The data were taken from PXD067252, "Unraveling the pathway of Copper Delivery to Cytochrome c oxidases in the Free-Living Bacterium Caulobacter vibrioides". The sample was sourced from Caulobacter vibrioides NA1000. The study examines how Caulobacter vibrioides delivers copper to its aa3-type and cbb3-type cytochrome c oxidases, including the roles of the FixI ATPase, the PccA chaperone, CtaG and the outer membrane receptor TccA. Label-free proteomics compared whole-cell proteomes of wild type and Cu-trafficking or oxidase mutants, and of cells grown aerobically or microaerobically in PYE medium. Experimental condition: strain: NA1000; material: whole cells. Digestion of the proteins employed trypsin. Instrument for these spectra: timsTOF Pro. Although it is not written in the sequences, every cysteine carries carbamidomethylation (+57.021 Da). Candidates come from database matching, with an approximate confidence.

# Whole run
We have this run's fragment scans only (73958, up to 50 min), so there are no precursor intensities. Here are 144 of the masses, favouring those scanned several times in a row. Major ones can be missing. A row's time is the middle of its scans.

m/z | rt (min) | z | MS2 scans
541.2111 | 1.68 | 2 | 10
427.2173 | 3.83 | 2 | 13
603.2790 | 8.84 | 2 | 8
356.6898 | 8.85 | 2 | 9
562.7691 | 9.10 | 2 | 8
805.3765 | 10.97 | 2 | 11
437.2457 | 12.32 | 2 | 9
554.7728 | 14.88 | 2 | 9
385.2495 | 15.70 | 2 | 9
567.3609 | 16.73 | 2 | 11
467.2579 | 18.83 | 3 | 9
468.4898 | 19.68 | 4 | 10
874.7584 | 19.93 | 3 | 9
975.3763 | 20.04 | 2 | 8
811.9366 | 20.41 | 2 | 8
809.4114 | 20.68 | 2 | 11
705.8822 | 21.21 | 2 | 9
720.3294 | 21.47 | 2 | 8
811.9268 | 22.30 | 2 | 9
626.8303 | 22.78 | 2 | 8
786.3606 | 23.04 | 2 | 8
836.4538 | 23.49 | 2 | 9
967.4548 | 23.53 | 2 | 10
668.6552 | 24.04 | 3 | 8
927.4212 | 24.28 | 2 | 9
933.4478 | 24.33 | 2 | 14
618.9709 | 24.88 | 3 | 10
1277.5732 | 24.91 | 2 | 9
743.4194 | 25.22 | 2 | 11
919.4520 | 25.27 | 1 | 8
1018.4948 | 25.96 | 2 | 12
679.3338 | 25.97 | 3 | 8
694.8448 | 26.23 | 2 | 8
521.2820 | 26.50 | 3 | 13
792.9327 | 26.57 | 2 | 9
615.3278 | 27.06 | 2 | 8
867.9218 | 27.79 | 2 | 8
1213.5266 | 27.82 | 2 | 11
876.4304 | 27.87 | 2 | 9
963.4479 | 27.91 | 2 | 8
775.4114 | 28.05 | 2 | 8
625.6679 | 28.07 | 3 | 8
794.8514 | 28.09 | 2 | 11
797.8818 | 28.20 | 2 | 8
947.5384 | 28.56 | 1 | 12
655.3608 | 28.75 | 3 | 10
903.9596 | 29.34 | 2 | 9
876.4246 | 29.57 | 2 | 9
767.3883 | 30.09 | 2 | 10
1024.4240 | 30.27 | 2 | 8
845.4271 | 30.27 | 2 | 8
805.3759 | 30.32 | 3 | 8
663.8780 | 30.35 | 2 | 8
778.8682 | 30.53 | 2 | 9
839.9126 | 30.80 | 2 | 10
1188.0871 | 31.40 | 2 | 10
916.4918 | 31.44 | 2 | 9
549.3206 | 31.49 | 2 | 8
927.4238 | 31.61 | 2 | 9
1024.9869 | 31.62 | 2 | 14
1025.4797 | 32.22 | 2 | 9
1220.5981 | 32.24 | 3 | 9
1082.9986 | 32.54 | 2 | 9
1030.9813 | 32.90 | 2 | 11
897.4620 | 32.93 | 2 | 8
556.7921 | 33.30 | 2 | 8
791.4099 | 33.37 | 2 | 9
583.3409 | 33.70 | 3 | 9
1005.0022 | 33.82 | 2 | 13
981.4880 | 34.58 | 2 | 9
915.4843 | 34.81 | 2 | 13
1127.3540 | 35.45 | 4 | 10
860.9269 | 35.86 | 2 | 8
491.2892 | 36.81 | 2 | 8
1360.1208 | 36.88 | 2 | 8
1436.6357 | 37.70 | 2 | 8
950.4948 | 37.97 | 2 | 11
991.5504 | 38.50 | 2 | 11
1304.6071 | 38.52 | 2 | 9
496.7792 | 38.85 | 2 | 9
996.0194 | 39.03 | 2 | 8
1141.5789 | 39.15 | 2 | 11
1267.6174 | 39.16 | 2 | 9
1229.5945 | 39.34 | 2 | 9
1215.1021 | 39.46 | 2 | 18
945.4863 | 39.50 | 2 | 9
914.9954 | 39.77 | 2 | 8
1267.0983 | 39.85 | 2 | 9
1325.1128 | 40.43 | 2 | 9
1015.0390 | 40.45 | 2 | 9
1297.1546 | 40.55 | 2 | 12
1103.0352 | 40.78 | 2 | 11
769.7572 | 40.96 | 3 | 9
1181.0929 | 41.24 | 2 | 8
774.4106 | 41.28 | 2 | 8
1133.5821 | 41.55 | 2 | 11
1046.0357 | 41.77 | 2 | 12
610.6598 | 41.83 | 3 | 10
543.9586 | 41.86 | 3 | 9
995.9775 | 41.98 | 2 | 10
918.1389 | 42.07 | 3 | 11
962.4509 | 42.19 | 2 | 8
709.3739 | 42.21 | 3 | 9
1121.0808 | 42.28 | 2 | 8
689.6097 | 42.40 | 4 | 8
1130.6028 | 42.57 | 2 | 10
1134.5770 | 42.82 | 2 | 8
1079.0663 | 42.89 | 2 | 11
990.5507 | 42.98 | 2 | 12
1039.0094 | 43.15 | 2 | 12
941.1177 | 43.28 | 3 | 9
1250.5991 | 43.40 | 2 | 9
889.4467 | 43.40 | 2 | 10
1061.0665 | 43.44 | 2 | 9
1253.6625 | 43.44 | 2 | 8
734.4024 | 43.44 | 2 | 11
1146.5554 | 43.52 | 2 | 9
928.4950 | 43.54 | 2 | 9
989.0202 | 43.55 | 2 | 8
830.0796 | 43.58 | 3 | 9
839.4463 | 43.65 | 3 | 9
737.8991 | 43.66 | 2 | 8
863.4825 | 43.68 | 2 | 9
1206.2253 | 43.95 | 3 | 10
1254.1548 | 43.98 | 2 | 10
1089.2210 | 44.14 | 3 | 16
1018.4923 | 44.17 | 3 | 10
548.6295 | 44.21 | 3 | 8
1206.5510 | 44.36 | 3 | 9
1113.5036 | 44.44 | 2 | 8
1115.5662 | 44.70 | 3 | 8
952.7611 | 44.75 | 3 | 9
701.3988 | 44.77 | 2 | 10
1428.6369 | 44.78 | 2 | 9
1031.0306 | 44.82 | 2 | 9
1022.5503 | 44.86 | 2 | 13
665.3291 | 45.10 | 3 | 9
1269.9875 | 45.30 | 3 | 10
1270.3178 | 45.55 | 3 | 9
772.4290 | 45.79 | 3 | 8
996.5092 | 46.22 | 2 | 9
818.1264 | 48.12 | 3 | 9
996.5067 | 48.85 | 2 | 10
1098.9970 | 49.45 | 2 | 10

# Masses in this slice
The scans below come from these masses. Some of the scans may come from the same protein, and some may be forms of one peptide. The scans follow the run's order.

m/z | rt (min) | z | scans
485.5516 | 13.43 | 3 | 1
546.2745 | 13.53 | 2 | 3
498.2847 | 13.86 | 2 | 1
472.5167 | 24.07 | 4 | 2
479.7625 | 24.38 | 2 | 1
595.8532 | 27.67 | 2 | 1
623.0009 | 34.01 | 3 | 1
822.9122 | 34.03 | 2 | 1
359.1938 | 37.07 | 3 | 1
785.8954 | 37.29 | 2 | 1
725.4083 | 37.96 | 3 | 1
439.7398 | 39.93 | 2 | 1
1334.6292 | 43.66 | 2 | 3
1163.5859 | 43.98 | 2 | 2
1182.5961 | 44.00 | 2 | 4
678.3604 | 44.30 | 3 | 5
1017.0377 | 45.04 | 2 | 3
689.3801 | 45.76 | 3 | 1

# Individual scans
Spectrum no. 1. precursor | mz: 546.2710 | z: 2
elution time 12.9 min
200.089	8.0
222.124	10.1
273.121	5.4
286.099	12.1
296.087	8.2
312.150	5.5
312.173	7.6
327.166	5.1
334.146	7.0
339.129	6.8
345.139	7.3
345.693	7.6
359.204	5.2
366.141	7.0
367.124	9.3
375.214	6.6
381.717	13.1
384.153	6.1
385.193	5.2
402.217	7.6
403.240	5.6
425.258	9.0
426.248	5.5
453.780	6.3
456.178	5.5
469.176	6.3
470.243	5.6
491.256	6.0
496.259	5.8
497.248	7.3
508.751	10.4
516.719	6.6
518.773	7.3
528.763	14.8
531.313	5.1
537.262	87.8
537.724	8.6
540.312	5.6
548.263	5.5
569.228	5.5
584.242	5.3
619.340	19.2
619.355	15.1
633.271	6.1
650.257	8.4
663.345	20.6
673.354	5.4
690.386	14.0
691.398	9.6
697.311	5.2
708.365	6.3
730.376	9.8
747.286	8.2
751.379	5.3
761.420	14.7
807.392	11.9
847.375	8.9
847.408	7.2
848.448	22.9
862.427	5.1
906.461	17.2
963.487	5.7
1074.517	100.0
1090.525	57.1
Ranking:
* QDSAAGHLHR, secure, 99%
Ions assigned:
537.262 p-H2O++
848.448 y(8)+
619.340 y(5)+
761.420 y(7)+
690.386 y(6)+
425.258 y(3)+
650.257 b(7)-NH3+
312.173 y(2)+
345.693 y(6)++
345.139 int. DSAA
334.146 b(7)++
384.153 b(4)-H2O+
963.487 y(9)+
456.178 b(5)-NH3+
673.354 y(6)-NH3+

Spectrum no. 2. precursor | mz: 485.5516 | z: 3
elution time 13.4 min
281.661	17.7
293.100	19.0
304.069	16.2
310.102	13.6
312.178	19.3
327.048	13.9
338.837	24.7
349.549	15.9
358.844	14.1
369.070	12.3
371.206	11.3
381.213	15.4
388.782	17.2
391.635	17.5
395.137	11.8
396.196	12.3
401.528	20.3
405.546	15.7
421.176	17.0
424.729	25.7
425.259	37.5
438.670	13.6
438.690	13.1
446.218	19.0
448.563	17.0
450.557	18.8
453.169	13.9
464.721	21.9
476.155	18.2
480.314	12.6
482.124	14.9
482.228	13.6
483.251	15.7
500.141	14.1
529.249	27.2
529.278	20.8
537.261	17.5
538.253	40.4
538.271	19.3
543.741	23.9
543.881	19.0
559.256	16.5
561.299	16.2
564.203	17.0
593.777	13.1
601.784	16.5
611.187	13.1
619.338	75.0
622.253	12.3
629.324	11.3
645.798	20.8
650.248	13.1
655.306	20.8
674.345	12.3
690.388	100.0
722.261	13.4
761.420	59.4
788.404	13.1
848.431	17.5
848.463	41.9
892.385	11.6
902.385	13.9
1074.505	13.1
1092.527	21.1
Compared with scan 1, the neutral mass is about 363.11 Da heavier. The peaks in common include scan 1's y(2)+, y(3)+, y(5)+, y(6)+, y(7)+ and y(8)+.
Ranking:
* M[Oxidation]SEQDSAAGHLHR, secure, 99%
Ions assigned:
690.388 y(6)+
619.338 y(5)+
761.420 y(7)+
848.463 y(8)+
425.259 y(3)+
424.729 y(8)++
645.798 y(12)-NH3++
312.178 y(2)+
281.661 y(4)++
537.261 y(10)-H2O++
601.784 y(11)-H2O++
381.213 y(7)++
1074.505 y(10)-NH3+

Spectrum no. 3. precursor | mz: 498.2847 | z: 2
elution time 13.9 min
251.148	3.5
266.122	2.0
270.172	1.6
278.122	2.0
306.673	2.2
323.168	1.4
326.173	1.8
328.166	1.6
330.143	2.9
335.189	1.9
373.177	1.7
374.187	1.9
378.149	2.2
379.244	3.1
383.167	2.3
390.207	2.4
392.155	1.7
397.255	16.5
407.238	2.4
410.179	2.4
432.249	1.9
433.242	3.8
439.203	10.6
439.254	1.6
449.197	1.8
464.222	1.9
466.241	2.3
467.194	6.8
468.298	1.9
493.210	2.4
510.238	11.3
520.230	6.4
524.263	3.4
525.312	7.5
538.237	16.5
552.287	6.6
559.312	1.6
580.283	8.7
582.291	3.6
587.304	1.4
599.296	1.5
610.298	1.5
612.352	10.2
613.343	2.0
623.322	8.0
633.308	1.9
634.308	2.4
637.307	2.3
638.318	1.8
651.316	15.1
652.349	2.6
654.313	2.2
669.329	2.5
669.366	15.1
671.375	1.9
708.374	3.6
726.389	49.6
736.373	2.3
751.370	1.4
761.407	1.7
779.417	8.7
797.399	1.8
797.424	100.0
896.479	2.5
Ranking:
* VVAGGSGAHLK, secure, 99%
Ions assigned:
797.424 y(9)+
726.389 y(8)+
397.255 y(3)+
669.366 y(7)+
612.352 y(6)+
779.417 y(9)-H2O+
525.312 y(5)+
708.374 y(8)-H2O+
251.148 int. HL
379.244 y(3)-H2O+
652.349 y(7)-NH3+
896.479 y(10)+
390.207 y(9)-H2O++
736.373 b(9)+
306.673 y(6)++
335.189 y(7)++
468.298 y(4)+

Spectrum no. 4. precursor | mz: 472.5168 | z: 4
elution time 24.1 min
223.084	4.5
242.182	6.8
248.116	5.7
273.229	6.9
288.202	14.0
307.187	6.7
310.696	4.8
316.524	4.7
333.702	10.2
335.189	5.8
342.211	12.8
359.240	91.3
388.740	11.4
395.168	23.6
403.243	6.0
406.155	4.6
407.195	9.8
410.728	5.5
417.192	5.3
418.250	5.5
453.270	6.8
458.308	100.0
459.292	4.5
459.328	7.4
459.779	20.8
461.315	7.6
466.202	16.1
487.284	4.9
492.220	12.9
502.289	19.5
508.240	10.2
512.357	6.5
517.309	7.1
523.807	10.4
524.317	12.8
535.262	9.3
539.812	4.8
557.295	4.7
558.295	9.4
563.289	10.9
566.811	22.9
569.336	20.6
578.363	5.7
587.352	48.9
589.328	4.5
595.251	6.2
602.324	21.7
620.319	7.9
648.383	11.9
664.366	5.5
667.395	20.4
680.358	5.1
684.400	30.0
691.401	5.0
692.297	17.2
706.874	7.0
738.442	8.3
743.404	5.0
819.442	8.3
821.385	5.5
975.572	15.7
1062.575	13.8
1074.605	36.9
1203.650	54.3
Ranking:
* AALKKPEAHGAEPEVALR, secure, 99%
Ions assigned:
458.308 y(4)+
359.240 y(3)+
1203.650 b(12)+
587.352 y(5)+
1074.605 b(11)+
684.400 y(6)+
395.168 int. EAHG
602.324 b(12)++
569.336 y(5)-H2O+
502.289 b(10)++
288.202 y(2)+
492.220 int. PEAHG
342.211 y(3)-NH3+
333.702 y(6)-H2O++
738.442 b(7)+
706.874 b(14)-NH3++
512.357 b(5)+
335.189 b(10)+++
743.404 y(14)-H2O++

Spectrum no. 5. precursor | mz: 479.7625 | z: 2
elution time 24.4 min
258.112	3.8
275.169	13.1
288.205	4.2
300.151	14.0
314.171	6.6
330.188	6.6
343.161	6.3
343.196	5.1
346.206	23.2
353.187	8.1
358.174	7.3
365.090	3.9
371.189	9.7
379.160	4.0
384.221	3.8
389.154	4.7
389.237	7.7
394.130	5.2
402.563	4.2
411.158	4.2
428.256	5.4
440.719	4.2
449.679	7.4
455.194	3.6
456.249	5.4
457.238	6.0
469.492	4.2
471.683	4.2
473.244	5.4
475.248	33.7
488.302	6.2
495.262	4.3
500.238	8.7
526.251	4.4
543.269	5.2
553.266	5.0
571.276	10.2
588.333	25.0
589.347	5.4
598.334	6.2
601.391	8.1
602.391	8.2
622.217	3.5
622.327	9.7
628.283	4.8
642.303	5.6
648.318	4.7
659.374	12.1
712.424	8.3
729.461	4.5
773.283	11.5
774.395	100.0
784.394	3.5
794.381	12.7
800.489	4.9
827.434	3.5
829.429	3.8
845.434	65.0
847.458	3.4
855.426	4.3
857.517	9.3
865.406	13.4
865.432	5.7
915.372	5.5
Ranking:
* LADALEAAGK, secure, 99%
Ions assigned:
774.395 y(8)+
845.434 y(9)+
475.248 y(5)+
588.333 y(6)+
346.206 y(4)+
300.151 b(3)+
275.169 y(3)+
659.374 y(7)+
371.189 b(4)+
353.187 b(4)-H2O+
314.171 int. ALE
330.188 y(7)++
457.238 y(5)-H2O+
343.196 a(4)+
827.434 y(9)-H2O+

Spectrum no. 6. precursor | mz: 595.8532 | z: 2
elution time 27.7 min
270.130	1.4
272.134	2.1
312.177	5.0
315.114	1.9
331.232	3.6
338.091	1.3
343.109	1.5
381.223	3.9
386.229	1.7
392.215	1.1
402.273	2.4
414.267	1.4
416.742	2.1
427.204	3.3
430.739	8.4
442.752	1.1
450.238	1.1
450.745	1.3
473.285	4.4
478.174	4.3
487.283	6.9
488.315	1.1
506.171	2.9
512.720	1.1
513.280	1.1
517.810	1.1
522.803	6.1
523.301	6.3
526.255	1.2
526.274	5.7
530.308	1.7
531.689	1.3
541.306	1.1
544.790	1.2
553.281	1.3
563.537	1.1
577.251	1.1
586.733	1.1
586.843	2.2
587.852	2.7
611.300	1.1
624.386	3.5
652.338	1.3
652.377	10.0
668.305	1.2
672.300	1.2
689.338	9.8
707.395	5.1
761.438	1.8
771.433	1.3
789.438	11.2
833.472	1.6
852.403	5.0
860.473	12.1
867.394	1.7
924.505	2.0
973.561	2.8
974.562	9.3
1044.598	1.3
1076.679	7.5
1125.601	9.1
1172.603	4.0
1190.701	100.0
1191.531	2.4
Ranking:
* DRPGLLHALAK, secure, 99%
Ions assigned:
1190.701 p+
860.473 b(8)+
789.438 b(7)+
652.377 b(6)+
430.739 b(8)++
487.283 b(9)++
523.301 b(10)++ M+1
522.803 b(10)++
331.232 y(3)+
624.386 a(6)+
973.561 b(9)+
402.273 y(4)+
586.843 p-H2O++
272.134 b(2)+
761.438 a(7)+
1044.598 b(10)+
771.433 b(7)-H2O+

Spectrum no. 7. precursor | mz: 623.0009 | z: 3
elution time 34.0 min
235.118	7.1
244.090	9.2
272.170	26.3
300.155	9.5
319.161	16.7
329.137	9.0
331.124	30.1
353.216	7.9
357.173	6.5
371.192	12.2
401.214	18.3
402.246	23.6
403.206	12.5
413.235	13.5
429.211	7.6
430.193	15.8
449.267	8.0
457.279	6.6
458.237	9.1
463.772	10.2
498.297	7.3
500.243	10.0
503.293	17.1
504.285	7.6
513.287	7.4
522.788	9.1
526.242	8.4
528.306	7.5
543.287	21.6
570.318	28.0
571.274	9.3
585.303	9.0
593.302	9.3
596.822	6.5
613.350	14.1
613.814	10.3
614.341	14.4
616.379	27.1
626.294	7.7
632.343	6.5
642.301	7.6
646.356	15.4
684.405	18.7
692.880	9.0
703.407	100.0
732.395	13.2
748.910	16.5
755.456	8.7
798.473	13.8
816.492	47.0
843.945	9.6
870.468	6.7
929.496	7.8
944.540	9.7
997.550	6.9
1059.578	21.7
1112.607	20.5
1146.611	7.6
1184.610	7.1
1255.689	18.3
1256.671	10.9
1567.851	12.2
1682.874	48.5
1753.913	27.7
Relative to scan 5, the neutral mass is about 908.47 Da heavier. Shared peaks include that scan's b(3)+ and b(4)+. Shifted by that mass: that scan's y(7)+ to 1567.851 (y(16)+ here), y(8)+ to 1682.874 (y(17)+ here), y(9)+ to 1753.913 (y(18)+ here).
Ranking:
* LADALEAAGKGDALAVEPR, secure, 99%
Ions assigned:
1682.874 y(17)+
1753.913 y(18)+
272.170 y(2)+
1112.607 y(11)+
684.405 y(6)+
401.214 y(3)+
748.910 y(15)++
371.192 b(4)+
1567.851 y(16)+
300.155 b(3)+
528.306 y(10)++
997.550 b(11)+
870.468 y(8)+
Apparently also in the isolation window: VSDQLSLTGGLR, 2+, precursor 623.34. Ions: y(4)+ 402.246, b(4)+ 430.193, y(5)+ 503.293, y(6)+ 616.379, y(7)+ 703.407, y(8)+ 816.492, y(10)+ 1059.578, y(11)+ 1146.611

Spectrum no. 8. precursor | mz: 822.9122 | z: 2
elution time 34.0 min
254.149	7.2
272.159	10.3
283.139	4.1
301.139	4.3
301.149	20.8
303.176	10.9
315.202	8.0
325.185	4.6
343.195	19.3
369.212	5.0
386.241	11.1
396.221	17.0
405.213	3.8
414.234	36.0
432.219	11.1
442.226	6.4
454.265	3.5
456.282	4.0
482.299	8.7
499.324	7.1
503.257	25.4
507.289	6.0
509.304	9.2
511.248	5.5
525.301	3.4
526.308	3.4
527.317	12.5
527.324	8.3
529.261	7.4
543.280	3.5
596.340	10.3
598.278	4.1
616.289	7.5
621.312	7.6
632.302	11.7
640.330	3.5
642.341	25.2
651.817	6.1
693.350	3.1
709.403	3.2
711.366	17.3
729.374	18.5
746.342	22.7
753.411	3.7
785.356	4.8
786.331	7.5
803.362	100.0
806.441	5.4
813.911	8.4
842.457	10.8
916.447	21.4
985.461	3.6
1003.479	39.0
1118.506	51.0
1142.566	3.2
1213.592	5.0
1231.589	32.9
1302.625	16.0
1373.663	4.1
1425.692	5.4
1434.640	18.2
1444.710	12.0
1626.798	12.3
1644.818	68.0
Ranking:
* LSAAALDSIGNEAEQR, secure, 99%
Ions assigned:
803.362 y(7)+
1644.818 p+
1118.506 y(10)+
1003.479 y(9)+
414.234 b(5)+
1231.589 y(11)+
503.257 y(4)+
642.341 b(7)+
746.342 y(6)+
916.447 y(8)+
301.149 int. SAAA
343.195 b(4)+
729.374 b(8)+
711.366 b(8)-H2O+
396.221 b(5)-H2O+
1302.625 y(12)+
527.317 b(6)+
1444.710 y(14)+
632.302 y(5)+
386.241 a(5)+
432.219 y(3)+
303.176 y(2)+
842.457 b(9)+
272.159 b(3)+
509.304 b(6)-H2O+
813.911 p-H2O++
315.202 a(4)+
786.331 y(7)-NH3+
254.149 b(3)-H2O+
499.324 a(6)+
651.817 y(12)++
1213.592 b(13)+
785.356 y(7)-H2O+
325.185 b(4)-H2O+
1373.663 y(13)+
985.461 y(9)-H2O+
1142.566 b(12)+

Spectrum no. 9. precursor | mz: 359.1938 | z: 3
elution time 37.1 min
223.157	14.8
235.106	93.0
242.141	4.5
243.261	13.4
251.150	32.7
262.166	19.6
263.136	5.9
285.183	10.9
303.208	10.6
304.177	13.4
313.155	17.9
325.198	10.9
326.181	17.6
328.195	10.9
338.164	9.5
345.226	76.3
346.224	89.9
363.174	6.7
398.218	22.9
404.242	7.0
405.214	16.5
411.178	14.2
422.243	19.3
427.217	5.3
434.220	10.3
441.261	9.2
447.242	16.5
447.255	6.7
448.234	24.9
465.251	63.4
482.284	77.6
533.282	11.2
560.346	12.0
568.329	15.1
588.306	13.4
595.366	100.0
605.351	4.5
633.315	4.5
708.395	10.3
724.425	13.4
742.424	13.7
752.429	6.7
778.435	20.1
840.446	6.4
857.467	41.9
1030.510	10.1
Ranking:
* AFDFLHAVR, secure, 99%
Ions assigned:
595.366 y(5)+
482.284 y(4)+
345.226 y(3)+
465.251 y(4)-NH3+
857.467 y(7)+
398.218 int. FLH
742.424 y(6)+
328.195 y(3)-NH3+
840.446 y(7)-NH3+

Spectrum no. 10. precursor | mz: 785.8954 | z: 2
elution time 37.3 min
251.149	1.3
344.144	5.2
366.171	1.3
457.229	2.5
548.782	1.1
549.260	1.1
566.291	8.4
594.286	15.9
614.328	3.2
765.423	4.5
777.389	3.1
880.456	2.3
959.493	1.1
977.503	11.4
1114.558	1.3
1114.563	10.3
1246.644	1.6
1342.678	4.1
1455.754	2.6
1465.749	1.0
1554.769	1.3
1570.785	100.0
Ranking:
* DLDLHPDAFTAVTR, secure, 99%
Ions assigned:
1570.785 p+
594.286 b(5)+
977.503 y(9)+
1114.563 y(10)+
566.291 a(5)+
344.144 b(3)+
765.423 y(7)+
1342.678 y(12)+
614.328 y(11)++
777.389 p-NH3++
1455.754 y(13)+
457.229 b(4)+
880.456 y(8)+
548.782 y(10)-H2O++
959.493 y(9)-H2O+

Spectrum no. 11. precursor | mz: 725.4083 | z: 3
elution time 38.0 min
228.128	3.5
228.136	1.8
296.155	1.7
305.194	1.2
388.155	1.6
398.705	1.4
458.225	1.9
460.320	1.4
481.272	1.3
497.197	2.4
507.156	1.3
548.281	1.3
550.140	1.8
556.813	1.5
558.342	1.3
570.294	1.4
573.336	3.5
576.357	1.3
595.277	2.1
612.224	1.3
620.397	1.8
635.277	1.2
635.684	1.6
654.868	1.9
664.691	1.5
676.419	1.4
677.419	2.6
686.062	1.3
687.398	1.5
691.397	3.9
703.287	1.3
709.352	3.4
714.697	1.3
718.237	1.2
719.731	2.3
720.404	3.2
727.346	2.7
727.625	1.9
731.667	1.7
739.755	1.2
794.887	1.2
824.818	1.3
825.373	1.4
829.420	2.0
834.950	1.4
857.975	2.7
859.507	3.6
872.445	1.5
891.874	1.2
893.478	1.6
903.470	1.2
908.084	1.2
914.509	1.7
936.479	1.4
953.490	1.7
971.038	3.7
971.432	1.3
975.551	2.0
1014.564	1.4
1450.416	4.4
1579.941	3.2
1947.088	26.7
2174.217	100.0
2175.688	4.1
Ranking:
* NITEHEVISPPLRVELLSK, secure, 99%
Ions assigned:
2174.217 p+
1947.088 y(17)+
971.038 b(17)++
1579.941 y(14)+
857.975 b(15)++
497.197 int. TEHE
719.731 p-NH3+++
595.277 b(5)+
458.225 b(4)+
228.136 b(2)+
914.509 b(16)++
687.398 y(18)+++
676.419 y(12)++
460.320 y(4)+
936.479 b(8)+
1014.564 b(18)++
576.357 y(10)++

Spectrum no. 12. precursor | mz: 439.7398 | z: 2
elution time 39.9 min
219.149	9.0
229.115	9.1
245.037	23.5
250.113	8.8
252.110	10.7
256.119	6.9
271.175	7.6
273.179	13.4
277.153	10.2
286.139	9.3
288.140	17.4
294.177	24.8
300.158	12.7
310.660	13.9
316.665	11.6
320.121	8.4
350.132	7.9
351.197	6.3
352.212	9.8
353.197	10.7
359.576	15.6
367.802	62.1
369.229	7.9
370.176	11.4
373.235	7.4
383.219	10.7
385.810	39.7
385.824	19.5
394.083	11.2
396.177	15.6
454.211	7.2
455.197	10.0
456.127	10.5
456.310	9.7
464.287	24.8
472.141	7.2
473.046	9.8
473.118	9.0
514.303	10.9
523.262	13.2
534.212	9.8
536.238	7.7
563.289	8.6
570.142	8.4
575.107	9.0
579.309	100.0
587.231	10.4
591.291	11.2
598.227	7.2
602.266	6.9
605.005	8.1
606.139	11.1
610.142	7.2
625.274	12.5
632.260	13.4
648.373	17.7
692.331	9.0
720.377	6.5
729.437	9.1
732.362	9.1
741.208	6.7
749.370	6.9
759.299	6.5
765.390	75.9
Ranking:
* LWDLGFK, secure, 99%
Ions assigned:
579.309 y(5)+
765.390 y(6)+
294.177 y(2)+
464.287 y(4)+
277.153 y(2)-NH3+
286.139 int. DLG
732.362 b(6)+
351.197 y(3)+

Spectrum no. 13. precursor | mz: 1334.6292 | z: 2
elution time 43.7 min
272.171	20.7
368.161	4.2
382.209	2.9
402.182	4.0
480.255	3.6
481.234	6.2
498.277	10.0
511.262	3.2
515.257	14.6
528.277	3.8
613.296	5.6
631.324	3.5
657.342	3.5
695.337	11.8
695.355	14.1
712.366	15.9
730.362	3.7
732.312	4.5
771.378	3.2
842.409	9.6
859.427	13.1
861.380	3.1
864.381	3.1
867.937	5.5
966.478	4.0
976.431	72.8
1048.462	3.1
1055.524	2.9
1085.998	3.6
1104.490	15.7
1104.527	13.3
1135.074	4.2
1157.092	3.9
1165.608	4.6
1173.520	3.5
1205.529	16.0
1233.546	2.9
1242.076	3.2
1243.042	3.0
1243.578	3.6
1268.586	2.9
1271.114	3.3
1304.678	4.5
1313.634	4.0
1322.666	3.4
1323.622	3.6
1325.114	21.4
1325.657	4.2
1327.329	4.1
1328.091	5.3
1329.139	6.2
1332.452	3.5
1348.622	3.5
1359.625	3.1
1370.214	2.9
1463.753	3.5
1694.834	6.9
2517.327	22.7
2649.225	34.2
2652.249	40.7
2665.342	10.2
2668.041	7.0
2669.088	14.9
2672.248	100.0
Ranking:
* QGQALDVFYVQDVTGAPFGCENPR, probable, 90%
Ions assigned:
976.431 y(8)+
272.171 y(2)+
1205.529 y(11)+
712.366 b(7)+
1104.490 y(10)+
515.257 y(4)+
1104.527 b(10)-NH3+
859.427 b(8)+
695.337 b(7)-NH3+
842.409 b(8)-NH3+
481.234 b(5)-NH3+
613.296 b(6)+
732.312 y(6)+
368.161 b(4)-NH3+
480.255 b(5)-H2O+
1085.998 y(19)++
1242.076 y(22)++
861.380 y(7)-H2O+

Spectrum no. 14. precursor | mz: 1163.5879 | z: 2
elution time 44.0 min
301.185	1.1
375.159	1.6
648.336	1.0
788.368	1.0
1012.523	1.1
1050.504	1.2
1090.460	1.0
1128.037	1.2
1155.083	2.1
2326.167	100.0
Ranking:
* ASFIDLSSADLSPLSGALHGPDR, uncertain, 60%
Ions assigned:
2326.167 p+
1155.083 p-NH3++

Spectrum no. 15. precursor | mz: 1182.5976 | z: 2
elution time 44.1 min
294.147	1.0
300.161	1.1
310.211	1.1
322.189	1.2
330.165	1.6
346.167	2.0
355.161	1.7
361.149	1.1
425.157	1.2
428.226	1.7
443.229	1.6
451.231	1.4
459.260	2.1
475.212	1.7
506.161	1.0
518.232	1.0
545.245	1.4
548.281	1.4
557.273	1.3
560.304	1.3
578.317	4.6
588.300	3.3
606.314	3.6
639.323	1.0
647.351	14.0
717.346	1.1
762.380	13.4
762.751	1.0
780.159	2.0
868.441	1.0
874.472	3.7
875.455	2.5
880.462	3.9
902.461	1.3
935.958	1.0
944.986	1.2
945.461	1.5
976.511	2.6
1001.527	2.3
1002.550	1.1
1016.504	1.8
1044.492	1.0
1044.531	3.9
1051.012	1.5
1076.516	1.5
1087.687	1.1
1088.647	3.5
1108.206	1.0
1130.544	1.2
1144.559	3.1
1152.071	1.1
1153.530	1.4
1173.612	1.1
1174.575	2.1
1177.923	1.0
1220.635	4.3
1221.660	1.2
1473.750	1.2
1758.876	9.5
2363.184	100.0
Ranking:
* LYSIEPQANQPFTIDPVEFR, secure, 99%
Ions assigned:
647.351 y(5)+
762.380 y(6)+
1758.876 y(15)+
578.317 a(5)+
1220.635 y(10)+
1044.531 y(18)++
874.472 a(8)+
606.314 b(5)+
588.300 b(5)-H2O+
1144.559 b(10)+
976.511 y(8)+
875.455 y(7)+
459.260 b(4)-H2O+
1016.504 b(9)+
355.161 int. EPQ
330.165 int. SIE
451.231 y(3)+
902.461 b(8)+
322.189 y(2)+
935.958 y(16)-NH3++

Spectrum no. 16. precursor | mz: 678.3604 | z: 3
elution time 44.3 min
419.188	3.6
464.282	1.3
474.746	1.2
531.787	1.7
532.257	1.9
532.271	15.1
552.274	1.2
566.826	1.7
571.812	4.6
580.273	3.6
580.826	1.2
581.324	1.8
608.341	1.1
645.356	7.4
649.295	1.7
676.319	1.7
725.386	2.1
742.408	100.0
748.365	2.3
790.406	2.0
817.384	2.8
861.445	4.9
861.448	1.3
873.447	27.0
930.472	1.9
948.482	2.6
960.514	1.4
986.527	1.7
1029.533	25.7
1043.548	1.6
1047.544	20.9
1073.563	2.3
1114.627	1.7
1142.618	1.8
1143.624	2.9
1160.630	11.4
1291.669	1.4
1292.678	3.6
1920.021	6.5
Ranking:
* LVDDHPLAVSIMPLIEDR, secure, 99%
Ions assigned:
742.408 y(6)+
873.447 y(7)+
1029.533 b(10)-H2O+
1047.544 b(10)+
532.271 y(4)+
1160.630 b(11)+
645.356 y(5)+
571.812 b(11)-H2O++
419.188 y(3)+
580.273 b(5)+
1073.563 y(9)+
725.386 y(6)-NH3+
790.406 b(7)+
1142.618 b(11)-H2O+
986.527 y(8)+
1291.669 b(12)+
960.514 b(9)+
861.448 b(8)+
552.274 a(5)+

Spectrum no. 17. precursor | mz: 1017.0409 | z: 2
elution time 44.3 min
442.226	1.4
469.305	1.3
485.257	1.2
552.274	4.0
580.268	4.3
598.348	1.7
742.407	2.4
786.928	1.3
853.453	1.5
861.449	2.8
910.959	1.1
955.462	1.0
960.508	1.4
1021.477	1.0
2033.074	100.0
Same neutral mass as scan 16, in a different charge state and at about the same time. Shared peaks include that scan's b(5)+, b(8)+, b(9)+ and y(6)+.
Ranking:
* LVDDHPLAVSIMPLIEDR, probable, 90%
Ions assigned:
2033.074 p+
580.268 b(5)+
552.274 a(5)+
861.449 b(8)+
742.407 y(6)+
853.453 y(15)++
960.508 b(9)+
786.928 y(14)-H2O++
910.959 y(16)++

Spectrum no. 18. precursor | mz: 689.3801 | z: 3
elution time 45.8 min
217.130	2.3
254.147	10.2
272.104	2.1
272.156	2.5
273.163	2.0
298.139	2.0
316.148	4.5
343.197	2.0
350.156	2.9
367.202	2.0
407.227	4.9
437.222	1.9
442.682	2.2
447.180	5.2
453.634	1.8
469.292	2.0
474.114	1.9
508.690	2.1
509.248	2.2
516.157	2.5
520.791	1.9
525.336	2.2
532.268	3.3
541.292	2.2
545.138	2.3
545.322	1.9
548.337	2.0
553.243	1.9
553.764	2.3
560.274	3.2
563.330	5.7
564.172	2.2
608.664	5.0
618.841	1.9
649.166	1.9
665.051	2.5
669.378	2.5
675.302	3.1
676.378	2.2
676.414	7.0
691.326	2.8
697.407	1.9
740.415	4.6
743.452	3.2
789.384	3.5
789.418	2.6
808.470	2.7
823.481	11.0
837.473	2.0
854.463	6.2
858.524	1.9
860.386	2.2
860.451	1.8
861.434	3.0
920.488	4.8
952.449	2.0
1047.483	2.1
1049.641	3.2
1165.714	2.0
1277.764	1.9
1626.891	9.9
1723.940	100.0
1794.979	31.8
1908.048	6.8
Ranking:
* GTLAPFSDIDLLFLRPYK, secure, 99%
Ions assigned:
1723.940 y(14)+
1794.979 y(15)+
823.481 y(6)+
254.147 b(3)-H2O+
1626.891 y(13)+
676.414 y(5)+
1908.048 y(16)+
563.330 y(4)+
407.227 y(3)+
740.415 y(12)++
316.148 int. SDI
789.384 b(8)+
560.274 int. PFSDI
1049.641 y(8)+
675.302 int. PFSDID
272.156 b(3)+
525.336 y(8)++
298.139 int. SDI-H2O
343.197 b(4)+
545.322 y(4)-H2O+
1277.764 y(10)+

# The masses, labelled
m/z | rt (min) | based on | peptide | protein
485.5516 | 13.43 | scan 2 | M[Oxidation]SEQDSAAGHLHR | Membrane spanning protein (A0A0H3C4R7)
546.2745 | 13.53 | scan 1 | QDSAAGHLHR | Membrane spanning protein (A0A0H3C4R7)
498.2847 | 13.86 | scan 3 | VVAGGSGAHLK | Lipopolysaccharide biosynthesis protein (A0A0H3C6B7)
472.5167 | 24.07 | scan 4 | AALKKPEAHGAEPEVALR | zitP
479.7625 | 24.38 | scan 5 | LADALEAAGK | glnD
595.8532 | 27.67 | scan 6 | DRPGLLHALAK | glnD
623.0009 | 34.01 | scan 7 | LADALEAAGKGDALAVEPR | glnD
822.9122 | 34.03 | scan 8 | LSAAALDSIGNEAEQR | glnD
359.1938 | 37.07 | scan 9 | AFDFLHAVR | glnD
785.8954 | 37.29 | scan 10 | DLDLHPDAFTAVTR | glnD
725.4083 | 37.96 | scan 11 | NITEHEVISPPLRVELLSK | zitP
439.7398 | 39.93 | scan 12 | LWDLGFK | glnD
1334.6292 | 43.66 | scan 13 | QGQALDVFYVQDVTGAPFGCENPR | glnD
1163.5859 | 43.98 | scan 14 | ASFIDLSSADLSPLSGALHGPDR (uncertain) | Lipopolysaccharide biosynthesis protein (A0A0H3C6B7), if the peptide is right
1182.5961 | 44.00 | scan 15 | LYSIEPQANQPFTIDPVEFR | Lipopolysaccharide biosynthesis protein (A0A0H3C6B7)
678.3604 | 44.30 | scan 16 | LVDDHPLAVSIMPLIEDR | glnD
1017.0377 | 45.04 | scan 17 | LVDDHPLAVSIMPLIEDR | glnD
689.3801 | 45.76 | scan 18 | GTLAPFSDIDLLFLRPYK | glnD

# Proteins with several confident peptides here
- Scans 1 and 2: 2 peptides of Membrane spanning protein (CCNA_00228, A0A0H3C4R7). These scans cover residues 1-13 of its 204 residues.
- Scans 3 and 15: 2 peptides of Lipopolysaccharide biosynthesis protein (CCNA_00667, A0A0H3C6B7). These scans cover residues 73-83 and 342-361 of its 394 residues. Scan 14 may belong here too.
- Scans 4 and 11: 2 peptides of Zinc-finger pilus regulatory protein ZitP (zitP, A0A0H3CAB7). These scans cover residues 192-210 and 265-282 of its 319 residues.
- Scans 5, 6, 7, 8, 9, 10, 12, 13, 16, 17 and 18: 10 peptides of Bifunctional uridylyltransferase/uridylyl-removing enzyme (glnD, B8GWX0). These scans cover residues 23-38, 115-132, 148-154, 283-291, 417-430, 515-532, 773-796, 801-819 and 855-865 of its 940 residues.